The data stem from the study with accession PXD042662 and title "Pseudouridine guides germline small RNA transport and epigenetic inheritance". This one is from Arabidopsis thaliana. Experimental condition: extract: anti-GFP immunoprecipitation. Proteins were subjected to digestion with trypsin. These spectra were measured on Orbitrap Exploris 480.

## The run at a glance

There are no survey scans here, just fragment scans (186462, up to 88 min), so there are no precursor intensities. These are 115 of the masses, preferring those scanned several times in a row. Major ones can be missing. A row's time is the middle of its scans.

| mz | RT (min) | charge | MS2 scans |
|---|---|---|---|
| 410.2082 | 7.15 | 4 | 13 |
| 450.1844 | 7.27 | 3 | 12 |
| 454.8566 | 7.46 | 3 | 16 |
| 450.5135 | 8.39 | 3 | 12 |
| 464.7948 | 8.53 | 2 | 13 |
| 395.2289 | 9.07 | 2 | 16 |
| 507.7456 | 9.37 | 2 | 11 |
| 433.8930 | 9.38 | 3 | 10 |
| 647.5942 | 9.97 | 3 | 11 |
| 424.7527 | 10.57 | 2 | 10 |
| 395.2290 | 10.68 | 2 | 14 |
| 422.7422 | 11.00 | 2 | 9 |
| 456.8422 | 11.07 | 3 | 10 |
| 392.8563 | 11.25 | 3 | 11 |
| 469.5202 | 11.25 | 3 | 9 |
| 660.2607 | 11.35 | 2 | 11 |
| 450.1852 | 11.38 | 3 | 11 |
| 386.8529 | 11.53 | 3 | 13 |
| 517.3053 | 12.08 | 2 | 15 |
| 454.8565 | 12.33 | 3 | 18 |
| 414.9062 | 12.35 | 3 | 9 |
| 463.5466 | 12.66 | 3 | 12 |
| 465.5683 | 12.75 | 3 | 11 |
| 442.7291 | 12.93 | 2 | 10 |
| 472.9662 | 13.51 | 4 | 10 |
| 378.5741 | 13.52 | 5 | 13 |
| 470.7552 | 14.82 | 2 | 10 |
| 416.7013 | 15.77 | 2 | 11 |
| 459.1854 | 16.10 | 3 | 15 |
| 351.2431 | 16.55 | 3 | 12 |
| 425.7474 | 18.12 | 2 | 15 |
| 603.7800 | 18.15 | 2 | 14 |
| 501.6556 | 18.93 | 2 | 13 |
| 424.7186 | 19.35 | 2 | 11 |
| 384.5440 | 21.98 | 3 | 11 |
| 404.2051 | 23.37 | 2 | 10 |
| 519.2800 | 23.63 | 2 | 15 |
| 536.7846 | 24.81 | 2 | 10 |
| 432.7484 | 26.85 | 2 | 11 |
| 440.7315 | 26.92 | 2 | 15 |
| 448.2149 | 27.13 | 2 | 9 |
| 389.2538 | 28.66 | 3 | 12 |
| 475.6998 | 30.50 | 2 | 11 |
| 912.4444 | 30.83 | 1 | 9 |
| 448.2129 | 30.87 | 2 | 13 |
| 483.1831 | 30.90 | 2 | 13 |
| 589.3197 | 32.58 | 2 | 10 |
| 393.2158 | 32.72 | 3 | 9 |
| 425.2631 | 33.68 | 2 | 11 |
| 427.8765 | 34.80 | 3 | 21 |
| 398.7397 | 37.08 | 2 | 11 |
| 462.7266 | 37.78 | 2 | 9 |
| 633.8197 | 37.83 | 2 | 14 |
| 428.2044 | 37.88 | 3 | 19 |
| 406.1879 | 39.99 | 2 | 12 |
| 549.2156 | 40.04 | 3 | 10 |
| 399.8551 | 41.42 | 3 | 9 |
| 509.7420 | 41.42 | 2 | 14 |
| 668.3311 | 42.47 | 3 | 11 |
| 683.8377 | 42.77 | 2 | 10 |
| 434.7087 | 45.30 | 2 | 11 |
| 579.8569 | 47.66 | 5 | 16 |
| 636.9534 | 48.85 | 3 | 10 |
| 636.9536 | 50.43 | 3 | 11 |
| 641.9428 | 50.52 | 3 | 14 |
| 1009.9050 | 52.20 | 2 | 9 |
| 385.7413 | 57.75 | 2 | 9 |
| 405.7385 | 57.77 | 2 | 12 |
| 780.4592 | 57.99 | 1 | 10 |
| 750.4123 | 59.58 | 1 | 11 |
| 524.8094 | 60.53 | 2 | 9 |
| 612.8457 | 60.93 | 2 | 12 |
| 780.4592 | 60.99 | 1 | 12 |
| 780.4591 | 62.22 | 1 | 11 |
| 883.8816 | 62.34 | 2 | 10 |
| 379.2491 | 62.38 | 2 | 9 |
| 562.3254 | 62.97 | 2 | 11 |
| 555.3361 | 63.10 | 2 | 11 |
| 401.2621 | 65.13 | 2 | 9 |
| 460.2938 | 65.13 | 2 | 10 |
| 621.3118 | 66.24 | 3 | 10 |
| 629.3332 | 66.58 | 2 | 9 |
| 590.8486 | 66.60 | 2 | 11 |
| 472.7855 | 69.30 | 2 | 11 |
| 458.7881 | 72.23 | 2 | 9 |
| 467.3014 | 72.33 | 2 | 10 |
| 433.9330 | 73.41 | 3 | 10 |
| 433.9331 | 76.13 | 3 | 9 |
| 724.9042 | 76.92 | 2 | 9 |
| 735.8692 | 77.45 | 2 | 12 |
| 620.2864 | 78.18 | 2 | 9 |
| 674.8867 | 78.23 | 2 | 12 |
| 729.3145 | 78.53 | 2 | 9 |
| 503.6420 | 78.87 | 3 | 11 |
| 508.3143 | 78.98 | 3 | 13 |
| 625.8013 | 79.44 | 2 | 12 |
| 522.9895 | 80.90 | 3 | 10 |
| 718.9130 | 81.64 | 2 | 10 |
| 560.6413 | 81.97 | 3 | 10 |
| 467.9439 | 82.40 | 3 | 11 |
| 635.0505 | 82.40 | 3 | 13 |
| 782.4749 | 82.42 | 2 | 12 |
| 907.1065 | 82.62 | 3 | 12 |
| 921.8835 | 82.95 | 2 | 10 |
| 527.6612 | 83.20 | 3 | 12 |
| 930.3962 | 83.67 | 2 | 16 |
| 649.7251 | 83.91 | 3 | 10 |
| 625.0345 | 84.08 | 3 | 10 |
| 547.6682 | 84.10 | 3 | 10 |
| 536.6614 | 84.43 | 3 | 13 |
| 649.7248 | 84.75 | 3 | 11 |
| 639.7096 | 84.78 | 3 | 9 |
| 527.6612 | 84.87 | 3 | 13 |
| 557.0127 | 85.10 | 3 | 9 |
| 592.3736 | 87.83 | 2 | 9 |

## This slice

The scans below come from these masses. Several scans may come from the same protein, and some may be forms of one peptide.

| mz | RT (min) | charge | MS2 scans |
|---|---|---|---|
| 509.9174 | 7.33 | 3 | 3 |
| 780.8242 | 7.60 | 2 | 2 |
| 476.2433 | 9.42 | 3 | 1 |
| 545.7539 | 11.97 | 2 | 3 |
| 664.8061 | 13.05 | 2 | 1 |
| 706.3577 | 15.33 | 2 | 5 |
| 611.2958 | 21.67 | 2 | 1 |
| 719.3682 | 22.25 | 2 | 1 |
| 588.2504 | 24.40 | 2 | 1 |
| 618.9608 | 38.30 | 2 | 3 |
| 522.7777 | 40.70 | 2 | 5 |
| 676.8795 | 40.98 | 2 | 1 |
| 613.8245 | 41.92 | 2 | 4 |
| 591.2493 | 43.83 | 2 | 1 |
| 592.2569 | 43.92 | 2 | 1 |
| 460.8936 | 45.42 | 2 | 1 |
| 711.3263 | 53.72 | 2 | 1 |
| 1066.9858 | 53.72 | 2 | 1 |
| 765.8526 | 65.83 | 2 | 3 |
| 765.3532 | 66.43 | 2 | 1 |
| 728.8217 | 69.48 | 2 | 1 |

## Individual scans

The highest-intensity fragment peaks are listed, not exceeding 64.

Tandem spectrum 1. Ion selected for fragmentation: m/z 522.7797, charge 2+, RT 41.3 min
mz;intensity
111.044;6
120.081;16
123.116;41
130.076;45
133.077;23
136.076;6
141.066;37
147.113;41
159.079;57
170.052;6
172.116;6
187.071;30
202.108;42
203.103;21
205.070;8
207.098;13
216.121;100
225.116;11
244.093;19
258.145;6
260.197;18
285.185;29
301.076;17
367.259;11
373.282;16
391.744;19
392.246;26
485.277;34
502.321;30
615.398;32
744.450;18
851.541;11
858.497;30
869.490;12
Peak assignments: a2 = 159.079 | y1 = 147.113 | y5 = 615.398 | b2 = 187.071 | y4 = 502.321 | y7 = 858.497 | y6 = 744.450 | y2 = 260.197 | y3 = 373.282
Putative peptide: GENEIELLK
Estimated confidence: firm, 99%
From: NAB domain-containing protein (At1g64330, A0A5S9WRX0)

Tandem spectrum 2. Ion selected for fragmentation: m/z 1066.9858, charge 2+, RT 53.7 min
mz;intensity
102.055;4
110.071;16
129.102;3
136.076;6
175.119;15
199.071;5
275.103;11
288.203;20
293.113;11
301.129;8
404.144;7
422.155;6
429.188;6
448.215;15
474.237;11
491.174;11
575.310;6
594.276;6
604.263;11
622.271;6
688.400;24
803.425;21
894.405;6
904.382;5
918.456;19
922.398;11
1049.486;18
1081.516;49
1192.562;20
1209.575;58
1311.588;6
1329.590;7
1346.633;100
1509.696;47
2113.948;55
Peak assignments: y11 = 1346.633 | y10 = 1209.575 | y9 = 1081.516 | y12 = 1509.696 | y6 = 688.400 | y7 = 803.425 | y2 = 288.203 | y8 = 918.456 | H immonium = 110.071 | y1 = 175.119 | b5-H2O = 604.263 | b7 = 922.398 | b2 = 293.113 | b4-H2O = 491.174 | b2-H2O = 275.103 | internal-YH = 301.129 | b3-H2O = 404.144 | a7 = 894.405 | Y immonium = 136.076 | a5 = 594.276 | b5 = 622.271 | internal-YHQ = 429.188 | y5 = 575.310 | b3 = 422.155 | b7-H2O = 904.382 | a1 = 102.055
Putative peptide: EYESLYHQYDDLTGEIR with an M+2 precursor
Estimated confidence: firm, 99%
From: NAB domain-containing protein (At1g64330, A0A5S9WRX0)

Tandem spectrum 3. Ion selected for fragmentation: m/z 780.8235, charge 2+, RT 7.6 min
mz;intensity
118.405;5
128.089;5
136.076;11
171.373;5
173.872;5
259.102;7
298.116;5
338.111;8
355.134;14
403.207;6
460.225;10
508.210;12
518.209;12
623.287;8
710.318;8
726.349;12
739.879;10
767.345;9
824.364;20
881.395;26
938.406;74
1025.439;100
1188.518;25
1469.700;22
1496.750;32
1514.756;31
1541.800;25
Peak assignments: y13 = 1025.439 | y12 = 938.406 | y11 = 881.395 | y14 = 1188.518 | y10 = 824.364 | b6-H2O = 355.134 | b7-H2O = 518.209 | Y immonium = 136.076 | y6 = 460.225 | y9 = 767.345 | y8 = 710.318 | y7 = 623.287 | b4 = 259.102 | y5 = 403.207 | b5-H2O = 298.116
Putative peptide: SGGGGGYSGGGGSYGGGGGR
Estimated confidence: firm, 99%
From: Glycine-rich RNA-binding protein 7 (RBG7, Q03250)

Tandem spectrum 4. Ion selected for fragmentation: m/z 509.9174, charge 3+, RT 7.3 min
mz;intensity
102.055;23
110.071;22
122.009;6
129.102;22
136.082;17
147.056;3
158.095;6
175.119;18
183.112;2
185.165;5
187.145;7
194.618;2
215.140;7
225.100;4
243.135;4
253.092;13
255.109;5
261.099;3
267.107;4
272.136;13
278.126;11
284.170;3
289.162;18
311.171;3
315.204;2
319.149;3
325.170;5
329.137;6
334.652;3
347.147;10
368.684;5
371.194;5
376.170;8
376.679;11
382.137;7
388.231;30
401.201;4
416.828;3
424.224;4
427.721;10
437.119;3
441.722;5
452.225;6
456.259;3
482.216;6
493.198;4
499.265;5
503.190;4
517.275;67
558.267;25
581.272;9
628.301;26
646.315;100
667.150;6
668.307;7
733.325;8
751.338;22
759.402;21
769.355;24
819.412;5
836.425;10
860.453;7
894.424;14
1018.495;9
Peak assignments: y5 = 646.315 | y4 = 517.275 | y3 = 388.231 | y5-H2O = 628.301 | b7 = 769.355 | E immonium = 102.055 | H immonium = 110.071 | b7-H2O = 751.338 | y6 = 759.402 | y2 = 289.162 | y1 = 175.119 | internal-DH = 253.092 | y2-NH3 = 272.136 | b5 = 581.272 | b7-H2O(2+) = 376.170 | b6 = 668.307 | y7 = 860.453 | internal-TL-CO = 187.145 | internal-DHE = 382.137 | internal-TL = 215.140 | b4 = 452.225 | y1-NH3 = 158.095 | y4-H2O = 499.265 | b8(2+) = 441.722 | y6-H2O(2+) = 371.194 | internal-HE = 267.107 | internal-LE = 243.135 | internal-DH-CO = 225.100 | b6(2+) = 334.652 | b2-NH3 = 183.112 | y3(2+) = 194.618
Putative peptide: AKDHESTLEEVNR
Estimated confidence: firm, 99%
From: NAB domain-containing protein (At1g64330, A0A5S9WRX0)

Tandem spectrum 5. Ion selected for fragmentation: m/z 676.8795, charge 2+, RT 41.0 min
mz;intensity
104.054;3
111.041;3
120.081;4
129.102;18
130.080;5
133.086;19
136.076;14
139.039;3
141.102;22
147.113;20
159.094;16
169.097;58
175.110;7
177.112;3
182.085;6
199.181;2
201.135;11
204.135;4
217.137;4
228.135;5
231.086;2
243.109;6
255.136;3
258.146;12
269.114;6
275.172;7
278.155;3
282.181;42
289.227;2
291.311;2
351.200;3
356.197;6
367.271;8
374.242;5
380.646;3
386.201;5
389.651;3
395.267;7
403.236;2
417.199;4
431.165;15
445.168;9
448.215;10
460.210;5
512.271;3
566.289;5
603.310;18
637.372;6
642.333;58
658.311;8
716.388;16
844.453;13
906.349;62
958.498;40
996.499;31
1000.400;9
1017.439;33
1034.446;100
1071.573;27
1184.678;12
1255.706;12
Peak assignments: b2 = 169.097 | b3 = 282.181 | y8 = 958.498 | y9 = 1071.573 | a2 = 141.102 | y1 = 147.113 | y5 = 603.310 | y1-H2O = 129.102 | y6 = 716.388 | y7 = 844.453 | y10 = 1184.678 | y2-NH3 = 258.146 | y11 = 1255.706 | a4 = 367.271 | y2 = 275.172 | b4 = 395.267 | b6 = 637.372 | y3 = 374.242
Putative peptide: PALLNQINDVQK
Estimated confidence: firm, 99%
From: NAB domain-containing protein (At1g64330, A0A5S9WRX0)

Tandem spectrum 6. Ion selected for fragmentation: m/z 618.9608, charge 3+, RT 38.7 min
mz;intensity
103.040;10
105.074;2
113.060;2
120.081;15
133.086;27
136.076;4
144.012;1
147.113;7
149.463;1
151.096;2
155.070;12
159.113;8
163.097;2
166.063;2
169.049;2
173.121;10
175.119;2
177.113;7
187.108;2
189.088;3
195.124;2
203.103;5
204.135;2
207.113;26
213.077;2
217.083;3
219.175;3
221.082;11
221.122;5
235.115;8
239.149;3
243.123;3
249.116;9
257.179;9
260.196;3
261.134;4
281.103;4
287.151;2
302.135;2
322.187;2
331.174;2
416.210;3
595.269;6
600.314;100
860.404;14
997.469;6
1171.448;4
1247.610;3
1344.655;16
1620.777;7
Peak assignments: a2 = 207.113 | y12 = 1344.655 | F immonium = 120.081 | y8 = 860.404 | y14 = 1620.777 | y1 = 147.113 | b10-H2O(2+) = 595.269 | y9 = 997.469 | y11 = 1247.610 | y2 = 260.196
Putative peptide: SFFEPHLHPDN[Deamidated]GESLK
Estimated confidence: fair, 70%
From: NAB domain-containing protein (At1g64330, A0A5S9WRX0), if the peptide is right

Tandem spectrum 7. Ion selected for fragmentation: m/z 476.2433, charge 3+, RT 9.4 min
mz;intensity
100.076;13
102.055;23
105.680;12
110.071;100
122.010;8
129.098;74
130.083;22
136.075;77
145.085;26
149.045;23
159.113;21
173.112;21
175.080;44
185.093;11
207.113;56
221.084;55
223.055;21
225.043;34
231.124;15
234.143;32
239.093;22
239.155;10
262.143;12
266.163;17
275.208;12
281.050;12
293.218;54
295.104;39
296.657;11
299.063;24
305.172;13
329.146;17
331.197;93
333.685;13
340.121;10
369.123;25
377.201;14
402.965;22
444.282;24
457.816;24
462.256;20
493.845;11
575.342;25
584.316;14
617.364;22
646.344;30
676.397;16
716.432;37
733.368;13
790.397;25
Peak assignments: H immonium = 110.071 | y3 = 331.197 | y2 = 234.143 | y6 = 646.344 | y8 = 790.397 | y4 = 444.282 | E immonium = 102.055 | b2 = 266.163 | y7 = 733.368
Putative peptide: KHEELGSSDLPSK
Estimated confidence: firm, 99%
From: Surfeit locus protein 2 (SURF2) (At5g14440, A0A178U9Q1)

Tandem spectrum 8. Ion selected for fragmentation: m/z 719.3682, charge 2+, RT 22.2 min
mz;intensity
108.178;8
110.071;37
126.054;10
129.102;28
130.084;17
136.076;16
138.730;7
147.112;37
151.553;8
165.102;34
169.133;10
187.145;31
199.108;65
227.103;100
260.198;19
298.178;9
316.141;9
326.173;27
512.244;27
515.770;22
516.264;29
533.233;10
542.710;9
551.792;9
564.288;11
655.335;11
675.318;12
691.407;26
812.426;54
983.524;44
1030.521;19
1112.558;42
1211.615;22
Peak assignments: b2 = 227.103 | a2 = 199.108 | y8 = 983.524 | y9 = 1112.558 | y1 = 147.112 | H immonium = 110.071 | y1-H2O = 129.102 | b3 = 326.173 | y10 = 1211.615 | y2 = 260.198 | y1-NH3 = 130.084 | b9(2+) = 533.233 | a3 = 298.178
Putative peptide: [Delta:H(2)C(2)]-EAVESEHQEILK
Estimated confidence: fair, 80%
From: NAB domain-containing protein (At1g64330, A0A5S9WRX0), if the peptide is right

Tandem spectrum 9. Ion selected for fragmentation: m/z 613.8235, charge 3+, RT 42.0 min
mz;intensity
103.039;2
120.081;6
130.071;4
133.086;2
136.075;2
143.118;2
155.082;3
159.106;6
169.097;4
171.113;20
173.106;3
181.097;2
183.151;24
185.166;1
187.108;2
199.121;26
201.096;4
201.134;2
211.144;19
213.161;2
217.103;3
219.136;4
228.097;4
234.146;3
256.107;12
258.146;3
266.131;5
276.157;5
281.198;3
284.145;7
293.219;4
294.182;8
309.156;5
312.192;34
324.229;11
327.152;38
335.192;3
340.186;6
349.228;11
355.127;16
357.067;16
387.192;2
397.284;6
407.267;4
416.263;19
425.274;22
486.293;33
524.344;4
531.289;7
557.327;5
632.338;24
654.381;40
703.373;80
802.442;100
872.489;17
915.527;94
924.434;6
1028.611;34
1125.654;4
Peak assignments: -
Putative peptide: unassigned
Seems to contain ions of: TPILVATDVAAR (2+, m/z 613.86): b3 = 312.192 | y4 = 416.263 | b4 = 425.274 | b5 = 524.344 | y5 = 531.289 | y6 = 632.338 | y7 = 703.373 | y8 = 802.442 | y9 = 915.527 | y10 = 1028.611

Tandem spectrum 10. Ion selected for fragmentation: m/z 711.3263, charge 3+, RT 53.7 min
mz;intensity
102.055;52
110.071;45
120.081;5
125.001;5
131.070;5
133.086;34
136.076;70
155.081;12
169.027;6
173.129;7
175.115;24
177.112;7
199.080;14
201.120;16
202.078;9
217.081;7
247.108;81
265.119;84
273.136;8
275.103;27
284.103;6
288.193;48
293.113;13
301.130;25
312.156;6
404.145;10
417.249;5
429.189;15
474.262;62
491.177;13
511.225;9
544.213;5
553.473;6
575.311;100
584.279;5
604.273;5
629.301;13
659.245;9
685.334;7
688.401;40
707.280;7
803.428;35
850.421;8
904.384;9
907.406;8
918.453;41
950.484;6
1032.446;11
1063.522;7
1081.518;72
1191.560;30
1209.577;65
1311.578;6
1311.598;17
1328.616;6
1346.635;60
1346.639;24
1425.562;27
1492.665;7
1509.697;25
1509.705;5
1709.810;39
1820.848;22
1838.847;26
Peak assignments: y5 = 575.311 | a2 = 265.119 | y9 = 1081.518 | Y immonium = 136.076 | y10 = 1209.577 | y4 = 474.262 | y11 = 1346.635 | a1 = 102.055 | H immonium = 110.071 | y8 = 918.453 | y6 = 688.401 | y14 = 1709.810 | y7 = 803.428 | y10-H2O = 1191.560 | b2-H2O = 275.103 | b11-H2O = 1425.562 | y15 = 1838.847 | internal-YH = 301.130 | y12 = 1509.697 | y1 = 175.115 | y15-H2O = 1820.848 | internal-YHQ = 429.189 | b2 = 293.113 | b4-H2O = 491.177 | b8-H2O = 1032.446 | b3-H2O = 404.145 | b7-H2O = 904.384 | internal-YH-CO = 273.136 | y12-NH3 = 1492.665 | internal-ES = 217.081 | y11-H2O = 1328.616 | y3 = 417.249 | internal-HQYD = 544.213
Putative peptide: EYESLYHQYDDLTGEIR with an M+1 precursor
Estimated confidence: firm, 99%
From: NAB domain-containing protein (At1g64330, A0A5S9WRX0)

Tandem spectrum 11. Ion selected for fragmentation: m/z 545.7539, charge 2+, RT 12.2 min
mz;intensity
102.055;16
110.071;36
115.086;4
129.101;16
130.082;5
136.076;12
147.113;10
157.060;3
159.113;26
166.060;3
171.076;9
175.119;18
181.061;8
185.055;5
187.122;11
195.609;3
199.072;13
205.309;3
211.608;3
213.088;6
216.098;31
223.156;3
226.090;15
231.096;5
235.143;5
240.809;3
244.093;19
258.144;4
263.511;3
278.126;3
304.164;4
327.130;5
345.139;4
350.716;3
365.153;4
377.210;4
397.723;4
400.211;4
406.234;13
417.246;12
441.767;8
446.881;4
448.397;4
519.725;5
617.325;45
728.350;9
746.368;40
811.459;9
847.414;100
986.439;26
Peak assignments: y7 = 847.414 | y5 = 617.325 | y6 = 746.368 | a2 = 216.098 | b2 = 244.093 | y1 = 175.119 | E immonium = 102.055 | y3 = 417.246 | y6-H2O = 728.350 | internal-ET-H2O = 213.088 | b3-H2O = 327.130 | internal-ET = 231.096 | y2 = 304.164 | b3 = 345.139
Putative peptide: NETEAELER
Estimated confidence: firm, 99%
From: NAB domain-containing protein (At1g64330, A0A5S9WRX0)

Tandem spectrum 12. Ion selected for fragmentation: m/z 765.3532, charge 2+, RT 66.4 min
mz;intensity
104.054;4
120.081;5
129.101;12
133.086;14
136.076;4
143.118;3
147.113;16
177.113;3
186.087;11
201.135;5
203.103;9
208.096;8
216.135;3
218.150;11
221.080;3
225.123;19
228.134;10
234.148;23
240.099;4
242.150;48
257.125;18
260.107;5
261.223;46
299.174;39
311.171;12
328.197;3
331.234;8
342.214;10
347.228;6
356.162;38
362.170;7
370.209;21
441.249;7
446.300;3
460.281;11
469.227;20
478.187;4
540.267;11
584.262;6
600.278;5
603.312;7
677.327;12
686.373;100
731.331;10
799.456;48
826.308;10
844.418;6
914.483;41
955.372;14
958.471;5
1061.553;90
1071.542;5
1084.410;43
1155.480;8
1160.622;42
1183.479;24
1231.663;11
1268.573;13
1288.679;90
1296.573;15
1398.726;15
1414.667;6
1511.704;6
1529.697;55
Peak assignments: y6-H2O = 686.373 | precursor = 1529.697 | y7-H2O = 799.456 | b8 = 1084.410 | b9 = 1183.479 | y2 = 234.148 | y1 = 147.113 | b10 = 1296.573 | b7 = 955.372 | a10 = 1268.573 | b6 = 826.308 | a9 = 1155.480 | y11 = 1414.667 | y3 = 347.228 | Y immonium = 136.076 | b7(2+) = 478.187 | y4 = 446.300 | y2-H2O = 216.135
Putative peptide: DRC[Methylthio]EYLEEVLSK
Estimated confidence: firm, 98%
From: NAB domain-containing protein (At1g64330, A0A5S9WRX0)
Probably mixed in: IQGAVFDLPEEIAK (2+, m/z 765.41): y2 = 218.150 | b2 = 242.150 | b3 = 299.174 | y3 = 331.234 | b4 = 370.209 | y4 = 460.281 | y8 = 914.483 | y9 = 1061.553 | y10 = 1160.622 | y11 = 1231.663 | y12 = 1288.679

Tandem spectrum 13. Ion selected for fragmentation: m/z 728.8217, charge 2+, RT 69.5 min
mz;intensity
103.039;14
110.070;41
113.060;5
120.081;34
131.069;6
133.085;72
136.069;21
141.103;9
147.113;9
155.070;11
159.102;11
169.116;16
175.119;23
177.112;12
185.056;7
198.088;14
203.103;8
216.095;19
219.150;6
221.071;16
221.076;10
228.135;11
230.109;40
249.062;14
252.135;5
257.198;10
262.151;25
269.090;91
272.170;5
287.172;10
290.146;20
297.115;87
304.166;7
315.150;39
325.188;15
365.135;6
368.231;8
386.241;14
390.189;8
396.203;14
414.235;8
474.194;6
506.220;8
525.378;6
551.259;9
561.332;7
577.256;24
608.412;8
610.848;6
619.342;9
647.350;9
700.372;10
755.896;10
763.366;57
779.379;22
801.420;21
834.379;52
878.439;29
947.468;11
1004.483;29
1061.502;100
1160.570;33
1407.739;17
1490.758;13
Peak assignments: y10 = 1061.502 | y7 = 834.379 | F immonium = 120.081 | y11 = 1160.570 | y9 = 1004.483 | y5 = 577.256 | y1 = 175.119 | y2 = 290.146 | internal-GGL = 228.135 | y8 = 947.468 | y4 = 506.220 | internal-FVG = 304.166
Putative peptide: C[Methylthio]FVGGLAWATDDR
Estimated confidence: firm, 99%
From: Glycine-rich RNA-binding protein 7 (RBG7, Q03250)

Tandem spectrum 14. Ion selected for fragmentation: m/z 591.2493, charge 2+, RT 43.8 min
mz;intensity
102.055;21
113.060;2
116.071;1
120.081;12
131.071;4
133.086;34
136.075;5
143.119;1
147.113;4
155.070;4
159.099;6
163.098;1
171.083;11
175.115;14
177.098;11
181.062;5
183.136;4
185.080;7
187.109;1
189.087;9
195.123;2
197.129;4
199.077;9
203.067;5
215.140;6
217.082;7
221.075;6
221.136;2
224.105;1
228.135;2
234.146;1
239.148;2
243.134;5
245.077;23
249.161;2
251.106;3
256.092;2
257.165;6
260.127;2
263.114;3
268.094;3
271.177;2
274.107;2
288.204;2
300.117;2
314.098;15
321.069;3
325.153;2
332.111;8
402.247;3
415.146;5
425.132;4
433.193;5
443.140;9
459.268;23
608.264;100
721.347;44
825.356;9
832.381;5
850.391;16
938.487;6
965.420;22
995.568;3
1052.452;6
Peak assignments: y5 = 608.264 | y6 = 721.347 | internal-DE = 245.077 | y4 = 459.268 | y8 = 965.420 | a1 = 102.055 | y7 = 850.391 | b3-H2O = 314.098 | b4-H2O = 443.140 | a2 = 189.087 | b3 = 332.111 | b2 = 217.082 | y9 = 1052.452 | internal-EI-CO = 215.140 | y7-H2O = 832.381 | internal-EI = 243.134 | internal-SD = 203.067 | y3 = 402.247 | internal-C[Methylthio]GN = 321.069 | y2 = 288.204 | y2-NH3 = 271.177 | internal-NL = 228.135
Putative peptide: ESDEIC[Methylthio]GNLR
Estimated confidence: firm, 99%
From: NAB domain-containing protein (At1g64330, A0A5S9WRX0)

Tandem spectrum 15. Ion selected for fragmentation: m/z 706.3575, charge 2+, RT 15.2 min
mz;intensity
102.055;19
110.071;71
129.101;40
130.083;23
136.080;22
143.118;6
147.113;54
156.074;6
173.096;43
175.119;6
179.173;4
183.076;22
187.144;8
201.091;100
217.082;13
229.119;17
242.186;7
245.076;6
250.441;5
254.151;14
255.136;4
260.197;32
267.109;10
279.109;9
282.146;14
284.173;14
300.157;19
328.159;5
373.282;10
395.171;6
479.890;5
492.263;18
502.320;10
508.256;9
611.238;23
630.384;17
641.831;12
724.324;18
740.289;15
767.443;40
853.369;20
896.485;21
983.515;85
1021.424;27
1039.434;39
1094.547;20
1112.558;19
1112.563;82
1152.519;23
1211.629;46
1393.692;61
Peak assignments: b2 = 201.091 | y8 = 983.515 | H immonium = 110.071 | y1 = 147.113 | y10 = 1211.629 | y6 = 767.443 | y1-H2O = 129.101 | b9 = 1039.434 | y2 = 260.197 | b9-H2O = 1021.424 | b10 = 1152.519 | b2-H2O = 183.076 | y7 = 896.485 | y9-H2O = 1094.547 | a1 = 102.055 | b3 = 300.157 | y9 = 1112.558 | y8(2+) = 492.263 | internal-VE = 229.119 | y5 = 630.384 | b3-H2O = 282.146 | internal-ES = 217.082 | y11(2+) = 641.831 | y4 = 502.320 | internal-EH = 267.109 | y3 = 373.282 | internal-HQEI = 508.256 | y2-H2O = 242.186 | internal-EHQ = 395.171
Putative peptide: EAVESEHQEILK
Estimated confidence: firm, 99%
From: NAB domain-containing protein (At1g64330, A0A5S9WRX0)

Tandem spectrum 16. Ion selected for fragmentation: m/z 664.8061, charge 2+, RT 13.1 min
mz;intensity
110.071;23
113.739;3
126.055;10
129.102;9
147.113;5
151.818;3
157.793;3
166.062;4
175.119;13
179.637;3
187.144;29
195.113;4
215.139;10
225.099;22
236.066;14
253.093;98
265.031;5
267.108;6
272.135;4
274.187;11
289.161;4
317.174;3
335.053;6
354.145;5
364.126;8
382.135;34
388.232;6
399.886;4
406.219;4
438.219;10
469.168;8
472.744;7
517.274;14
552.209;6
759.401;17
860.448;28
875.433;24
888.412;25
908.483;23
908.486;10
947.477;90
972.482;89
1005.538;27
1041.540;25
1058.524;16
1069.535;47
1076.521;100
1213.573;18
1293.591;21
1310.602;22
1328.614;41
Relative to scan 4, the neutral mass is about 199.13 Da lighter. Recurring here: that scan's y1, y2, y3, y4, y6 and y7. Shifted by that mass: scan 4's b4 to 253.093 (b2 here), b5 to 382.135 (b3 here), b6 to 469.168 (b4 here).
Peak assignments: y9 = 1076.521 | b2 = 253.093 | y8 = 947.477 | precursor = 1328.614 | b3 = 382.135 | internal-TL-CO = 187.144 | y7 = 860.448 | H immonium = 110.071 | a2 = 225.099 | y10 = 1213.573 | y6 = 759.401 | y4 = 517.274 | y1 = 175.119 | internal-TL = 215.139 | b4 = 469.168 | b3-H2O = 364.126 | internal-HE = 267.108 | b5-H2O = 552.209 | y3 = 388.232 | a3 = 354.145 | y2-NH3 = 272.135 | y2 = 289.161
Putative peptide: DHESTLEEVNR
Estimated confidence: firm, 99%
From: NAB domain-containing protein (At1g64330, A0A5S9WRX0)

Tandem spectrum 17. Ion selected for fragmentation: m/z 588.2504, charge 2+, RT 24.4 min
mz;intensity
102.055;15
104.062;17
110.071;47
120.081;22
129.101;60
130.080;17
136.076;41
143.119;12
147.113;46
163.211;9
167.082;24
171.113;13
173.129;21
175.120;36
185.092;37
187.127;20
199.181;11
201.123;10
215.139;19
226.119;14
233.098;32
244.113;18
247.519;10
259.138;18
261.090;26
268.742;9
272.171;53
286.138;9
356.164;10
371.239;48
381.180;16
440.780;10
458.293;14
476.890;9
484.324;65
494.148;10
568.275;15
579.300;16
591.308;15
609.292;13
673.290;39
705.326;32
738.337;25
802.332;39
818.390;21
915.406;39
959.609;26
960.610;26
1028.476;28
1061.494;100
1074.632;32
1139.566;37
Peak assignments: y1-H2O = 129.101 | y1 = 147.113 | Y immonium = 136.076 | y7 = 915.406 | y6 = 802.332 | y5 = 673.290 | a2 = 233.098 | b2 = 261.090 | y3 = 381.180 | a1 = 102.055 | y5-CH4SO = 609.292 | b3-H2O = 356.164
Putative peptide: EMLEEYM[Oxidation]SK
Estimated confidence: firm, 99%
From: NAB domain-containing protein (At1g64330, A0A5S9WRX0)

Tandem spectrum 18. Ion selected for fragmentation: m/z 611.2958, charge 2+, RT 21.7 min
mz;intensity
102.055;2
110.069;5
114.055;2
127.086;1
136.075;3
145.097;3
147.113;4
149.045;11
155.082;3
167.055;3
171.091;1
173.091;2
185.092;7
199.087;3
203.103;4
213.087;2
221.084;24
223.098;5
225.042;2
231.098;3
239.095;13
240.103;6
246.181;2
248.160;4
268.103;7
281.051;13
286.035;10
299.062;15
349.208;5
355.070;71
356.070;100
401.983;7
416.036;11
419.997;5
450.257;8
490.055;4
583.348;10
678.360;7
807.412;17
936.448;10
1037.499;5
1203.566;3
Peak assignments: y7 = 807.412 | y8 = 936.448 | y4 = 450.257 | y6 = 678.360 | b2 = 185.092 | y3 = 349.208 | y9 = 1037.499 | y1 = 147.113 | y2 = 248.160 | b1 = 114.055 | E immonium = 102.055
Putative peptide: [Acetyl]-AATEEEVTTTK
Estimated confidence: firm, 99%
From: Surfeit locus protein 2 (SURF2) (At5g14440, A0A178U9Q1)

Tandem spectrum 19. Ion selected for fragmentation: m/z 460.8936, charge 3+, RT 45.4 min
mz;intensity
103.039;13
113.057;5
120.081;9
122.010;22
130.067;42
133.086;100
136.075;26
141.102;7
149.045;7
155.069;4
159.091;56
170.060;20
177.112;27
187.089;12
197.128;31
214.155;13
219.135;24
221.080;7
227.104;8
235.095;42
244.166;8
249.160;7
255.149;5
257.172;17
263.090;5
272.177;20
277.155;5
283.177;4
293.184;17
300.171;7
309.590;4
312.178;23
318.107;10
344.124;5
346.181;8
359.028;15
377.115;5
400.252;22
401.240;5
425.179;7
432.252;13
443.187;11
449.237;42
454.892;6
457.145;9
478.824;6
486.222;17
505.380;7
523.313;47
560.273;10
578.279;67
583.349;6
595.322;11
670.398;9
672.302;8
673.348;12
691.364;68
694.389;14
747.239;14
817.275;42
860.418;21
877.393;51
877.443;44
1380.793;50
Peak assignments: y5 = 691.364 | y4 = 578.279 | W immonium = 159.091 | y6 = 877.443 | y3 = 449.237 | y2 = 312.178 | y6-NH3 = 860.418 | b4-H2O = 486.222 | a2 = 214.155 | y5-H2O = 673.348 | y4-H2O = 560.273 | y5(2+) = 346.181 | b5-H2O = 672.302 | precursor-H2O(3+) = 454.892
Putative peptide: QLC[Methylthio]IWIEHHR
Estimated confidence: firm, 99%
From: NAB domain-containing protein (At1g64330, A0A5S9WRX0)

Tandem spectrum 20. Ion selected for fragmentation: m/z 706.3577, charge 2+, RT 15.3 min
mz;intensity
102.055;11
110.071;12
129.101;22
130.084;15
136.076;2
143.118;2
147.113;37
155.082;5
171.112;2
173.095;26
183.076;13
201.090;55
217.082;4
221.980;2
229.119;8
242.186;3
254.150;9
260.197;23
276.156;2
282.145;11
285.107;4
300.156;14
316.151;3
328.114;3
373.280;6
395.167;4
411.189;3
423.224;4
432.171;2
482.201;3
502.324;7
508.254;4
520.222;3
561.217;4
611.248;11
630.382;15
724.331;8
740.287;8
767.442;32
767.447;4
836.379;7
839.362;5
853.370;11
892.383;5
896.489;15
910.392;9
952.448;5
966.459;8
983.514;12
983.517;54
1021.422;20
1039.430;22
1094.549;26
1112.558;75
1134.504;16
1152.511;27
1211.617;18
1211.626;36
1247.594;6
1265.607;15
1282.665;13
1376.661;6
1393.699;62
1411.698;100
The same precursor as scan 15 and at about the same time. The peaks in common include that scan's y3, y4, y5, y6, y7, y8, y9 and y10.
Peak assignments: precursor = 1411.698 | y9 = 1112.558 | b2 = 201.090 | y1 = 147.113 | y10 = 1211.626 | y6 = 767.442 | b10 = 1152.511 | a2 = 173.095 | y9-H2O = 1094.549 | y2 = 260.197 | b9 = 1039.430 | y1-H2O = 129.101 | b9-H2O = 1021.422 | b10-H2O = 1134.504 | y7 = 896.489 | y5 = 630.382 | y1-NH3 = 130.084 | b11 = 1265.607 | b3 = 300.156 | b2-H2O = 183.076 | y11 = 1282.665 | y8 = 983.514 | H immonium = 110.071 | a1 = 102.055 | b3-H2O = 282.145 | b8 = 910.392 | internal-VE = 229.119 | y4 = 502.324 | y3 = 373.280 | b11-H2O = 1247.594 | b8-H2O = 892.383 | internal-ES = 217.082 | internal-HQEI = 508.254 | internal-EHQ = 395.167 | internal-VES = 316.151 | internal-SEHQ = 482.201 | b4-H2O = 411.189 | b9(2+) = 520.222 | y2-H2O = 242.186 | internal-AV-CO = 143.118 | internal-AV = 171.112
Putative peptide: EAVESEHQEILK
Estimated confidence: firm, 99%
From: NAB domain-containing protein (At1g64330, A0A5S9WRX0)

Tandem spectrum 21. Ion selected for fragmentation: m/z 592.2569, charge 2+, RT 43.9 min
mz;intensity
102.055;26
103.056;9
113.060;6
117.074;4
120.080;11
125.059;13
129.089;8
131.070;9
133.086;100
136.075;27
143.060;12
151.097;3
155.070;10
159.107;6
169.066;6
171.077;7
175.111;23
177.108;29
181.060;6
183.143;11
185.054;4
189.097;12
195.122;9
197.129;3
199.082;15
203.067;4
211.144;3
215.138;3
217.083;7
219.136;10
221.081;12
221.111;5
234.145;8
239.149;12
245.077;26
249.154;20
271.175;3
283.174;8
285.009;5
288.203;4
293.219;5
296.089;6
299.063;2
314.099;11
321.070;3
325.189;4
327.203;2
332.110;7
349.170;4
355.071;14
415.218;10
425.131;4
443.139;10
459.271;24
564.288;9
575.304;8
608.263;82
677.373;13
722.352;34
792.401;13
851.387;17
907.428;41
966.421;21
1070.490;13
Peak assignments: y5 = 608.263 | a1 = 102.055 | y4 = 459.271 | b3-H2O = 314.099 | b4-H2O = 443.139 | b3 = 332.110 | b2 = 217.083 | y2 = 288.203 | internal-C[Methylthio]GN = 321.070 | y2-NH3 = 271.175
Putative peptide: ESDEIC[Methylthio]GNLR with an M+2 precursor
Estimated confidence: good, 90%
From: NAB domain-containing protein (At1g64330, A0A5S9WRX0)

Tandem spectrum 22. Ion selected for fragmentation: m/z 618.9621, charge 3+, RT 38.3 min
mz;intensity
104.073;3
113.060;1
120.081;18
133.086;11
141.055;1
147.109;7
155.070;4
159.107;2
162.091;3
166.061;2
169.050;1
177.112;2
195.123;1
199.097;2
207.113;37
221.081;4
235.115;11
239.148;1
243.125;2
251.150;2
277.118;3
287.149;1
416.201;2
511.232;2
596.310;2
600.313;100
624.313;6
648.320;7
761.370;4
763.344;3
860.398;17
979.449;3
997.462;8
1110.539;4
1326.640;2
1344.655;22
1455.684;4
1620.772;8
Peak assignments: a2 = 207.113 | y12 = 1344.655 | F immonium = 120.081 | y8 = 860.398 | y14 = 1620.772 | y9 = 997.462 | y6 = 648.320 | y11(2+) = 624.313 | y10 = 1110.539 | y13-H2O = 1455.684 | y7 = 763.344 | internal-FE = 277.118 | y9-H2O = 979.449 | y12-H2O = 1326.640 | internal-HL = 251.150 | internal-FEPH = 511.232
Putative peptide: SFFEPHLHPDN[Deamidated]GESLK
Estimated confidence: good, 90%
From: NAB domain-containing protein (At1g64330, A0A5S9WRX0)

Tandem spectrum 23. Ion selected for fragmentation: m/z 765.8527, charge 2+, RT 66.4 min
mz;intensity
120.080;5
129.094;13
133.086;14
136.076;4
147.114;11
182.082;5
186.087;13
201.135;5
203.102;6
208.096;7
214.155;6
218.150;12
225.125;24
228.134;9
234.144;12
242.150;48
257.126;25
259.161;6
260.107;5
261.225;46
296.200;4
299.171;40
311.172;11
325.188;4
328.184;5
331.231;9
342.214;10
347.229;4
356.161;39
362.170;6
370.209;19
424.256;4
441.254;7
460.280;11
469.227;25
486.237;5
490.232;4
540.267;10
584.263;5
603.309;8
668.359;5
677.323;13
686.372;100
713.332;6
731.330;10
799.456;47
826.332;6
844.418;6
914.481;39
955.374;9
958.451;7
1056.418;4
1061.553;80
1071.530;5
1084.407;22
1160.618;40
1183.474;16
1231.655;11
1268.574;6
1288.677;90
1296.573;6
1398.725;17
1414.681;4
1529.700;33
Peak assignments: y6-H2O = 686.372 | y7-H2O = 799.456 | precursor = 1529.700 | b8 = 1084.407 | b9 = 1183.474 | y2 = 234.144 | y1 = 147.114 | b7 = 955.374 | a10 = 1268.574 | b6 = 826.332 | b10 = 1296.573 | y3 = 347.229 | Y immonium = 136.076 | y11 = 1414.681 | a8 = 1056.418
Putative peptide: DRC[Methylthio]EYLEEVLSK with an M+1 precursor
Estimated confidence: firm, 99%
From: NAB domain-containing protein (At1g64330, A0A5S9WRX0)

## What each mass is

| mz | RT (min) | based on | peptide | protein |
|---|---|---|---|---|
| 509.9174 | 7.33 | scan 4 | AKDHESTLEEVNR | NAB domain-containing protein (A0A5S9WRX0) |
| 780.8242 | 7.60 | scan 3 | SGGGGGYSGGGGSYGGGGGR | RBG7 |
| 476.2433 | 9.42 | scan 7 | KHEELGSSDLPSK | Surfeit locus protein 2 (SURF2) (A0A178U9Q1) |
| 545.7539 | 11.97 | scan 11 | NETEAELER | NAB domain-containing protein (A0A5S9WRX0) |
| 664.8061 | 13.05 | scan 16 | DHESTLEEVNR | NAB domain-containing protein (A0A5S9WRX0) |
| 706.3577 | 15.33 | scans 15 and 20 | EAVESEHQEILK | NAB domain-containing protein (A0A5S9WRX0) |
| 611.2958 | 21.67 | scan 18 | [Acetyl]-AATEEEVTTTK | Surfeit locus protein 2 (SURF2) (A0A178U9Q1) |
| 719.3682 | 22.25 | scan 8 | [Delta:H(2)C(2)]-EAVESEHQEILK (uncertain) | NAB domain-containing protein (A0A5S9WRX0), if the peptide is right |
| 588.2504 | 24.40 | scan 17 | EMLEEYM[Oxidation]SK | NAB domain-containing protein (A0A5S9WRX0) |
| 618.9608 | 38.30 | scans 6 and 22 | SFFEPHLHPDN[Deamidated]GESLK | NAB domain-containing protein (A0A5S9WRX0) |
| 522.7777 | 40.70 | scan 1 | GENEIELLK | NAB domain-containing protein (A0A5S9WRX0) |
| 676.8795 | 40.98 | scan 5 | PALLNQINDVQK | NAB domain-containing protein (A0A5S9WRX0) |
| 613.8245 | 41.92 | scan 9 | no label | - |
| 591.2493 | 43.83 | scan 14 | ESDEIC[Methylthio]GNLR | NAB domain-containing protein (A0A5S9WRX0) |
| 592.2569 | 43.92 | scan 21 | ESDEIC[Methylthio]GNLR with an M+2 precursor | NAB domain-containing protein (A0A5S9WRX0) |
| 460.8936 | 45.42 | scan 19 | QLC[Methylthio]IWIEHHR | NAB domain-containing protein (A0A5S9WRX0) |
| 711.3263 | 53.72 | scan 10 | EYESLYHQYDDLTGEIR with an M+1 precursor | NAB domain-containing protein (A0A5S9WRX0) |
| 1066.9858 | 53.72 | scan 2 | EYESLYHQYDDLTGEIR with an M+2 precursor | NAB domain-containing protein (A0A5S9WRX0) |
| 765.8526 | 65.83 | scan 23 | DRC[Methylthio]EYLEEVLSK with an M+1 precursor | NAB domain-containing protein (A0A5S9WRX0) |
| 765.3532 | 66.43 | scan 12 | DRC[Methylthio]EYLEEVLSK | NAB domain-containing protein (A0A5S9WRX0) |
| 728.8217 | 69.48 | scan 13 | C[Methylthio]FVGGLAWATDDR | RBG7 |

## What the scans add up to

- Scans 1, 2, 4, 5, 10, 11, 12, 14, 15, 16, 17, 19, 20, 21, 22 and 23: 12 peptides of NAB domain-containing protein (At1g64330, A0A5S9WRX0). These scans cover residues 12-27, 69-85, 116-124, 149-160, 164-173, 222-234, 240-248, 254-265, 307-315 and 521-542 of its 555 residues. Scans 6 and 8 may belong here too.
- Scans 3 and 13: 2 peptides of Glycine-rich RNA-binding protein 7 (RBG7, Q03250). These scans cover residues 10-22 and 105-124 of its 176 residues.
- Scans 7 and 18: 2 peptides of Surfeit locus protein 2 (SURF2) (At5g14440, A0A178U9Q1). These scans cover residues 2-12 and 261-273 of its 292 residues.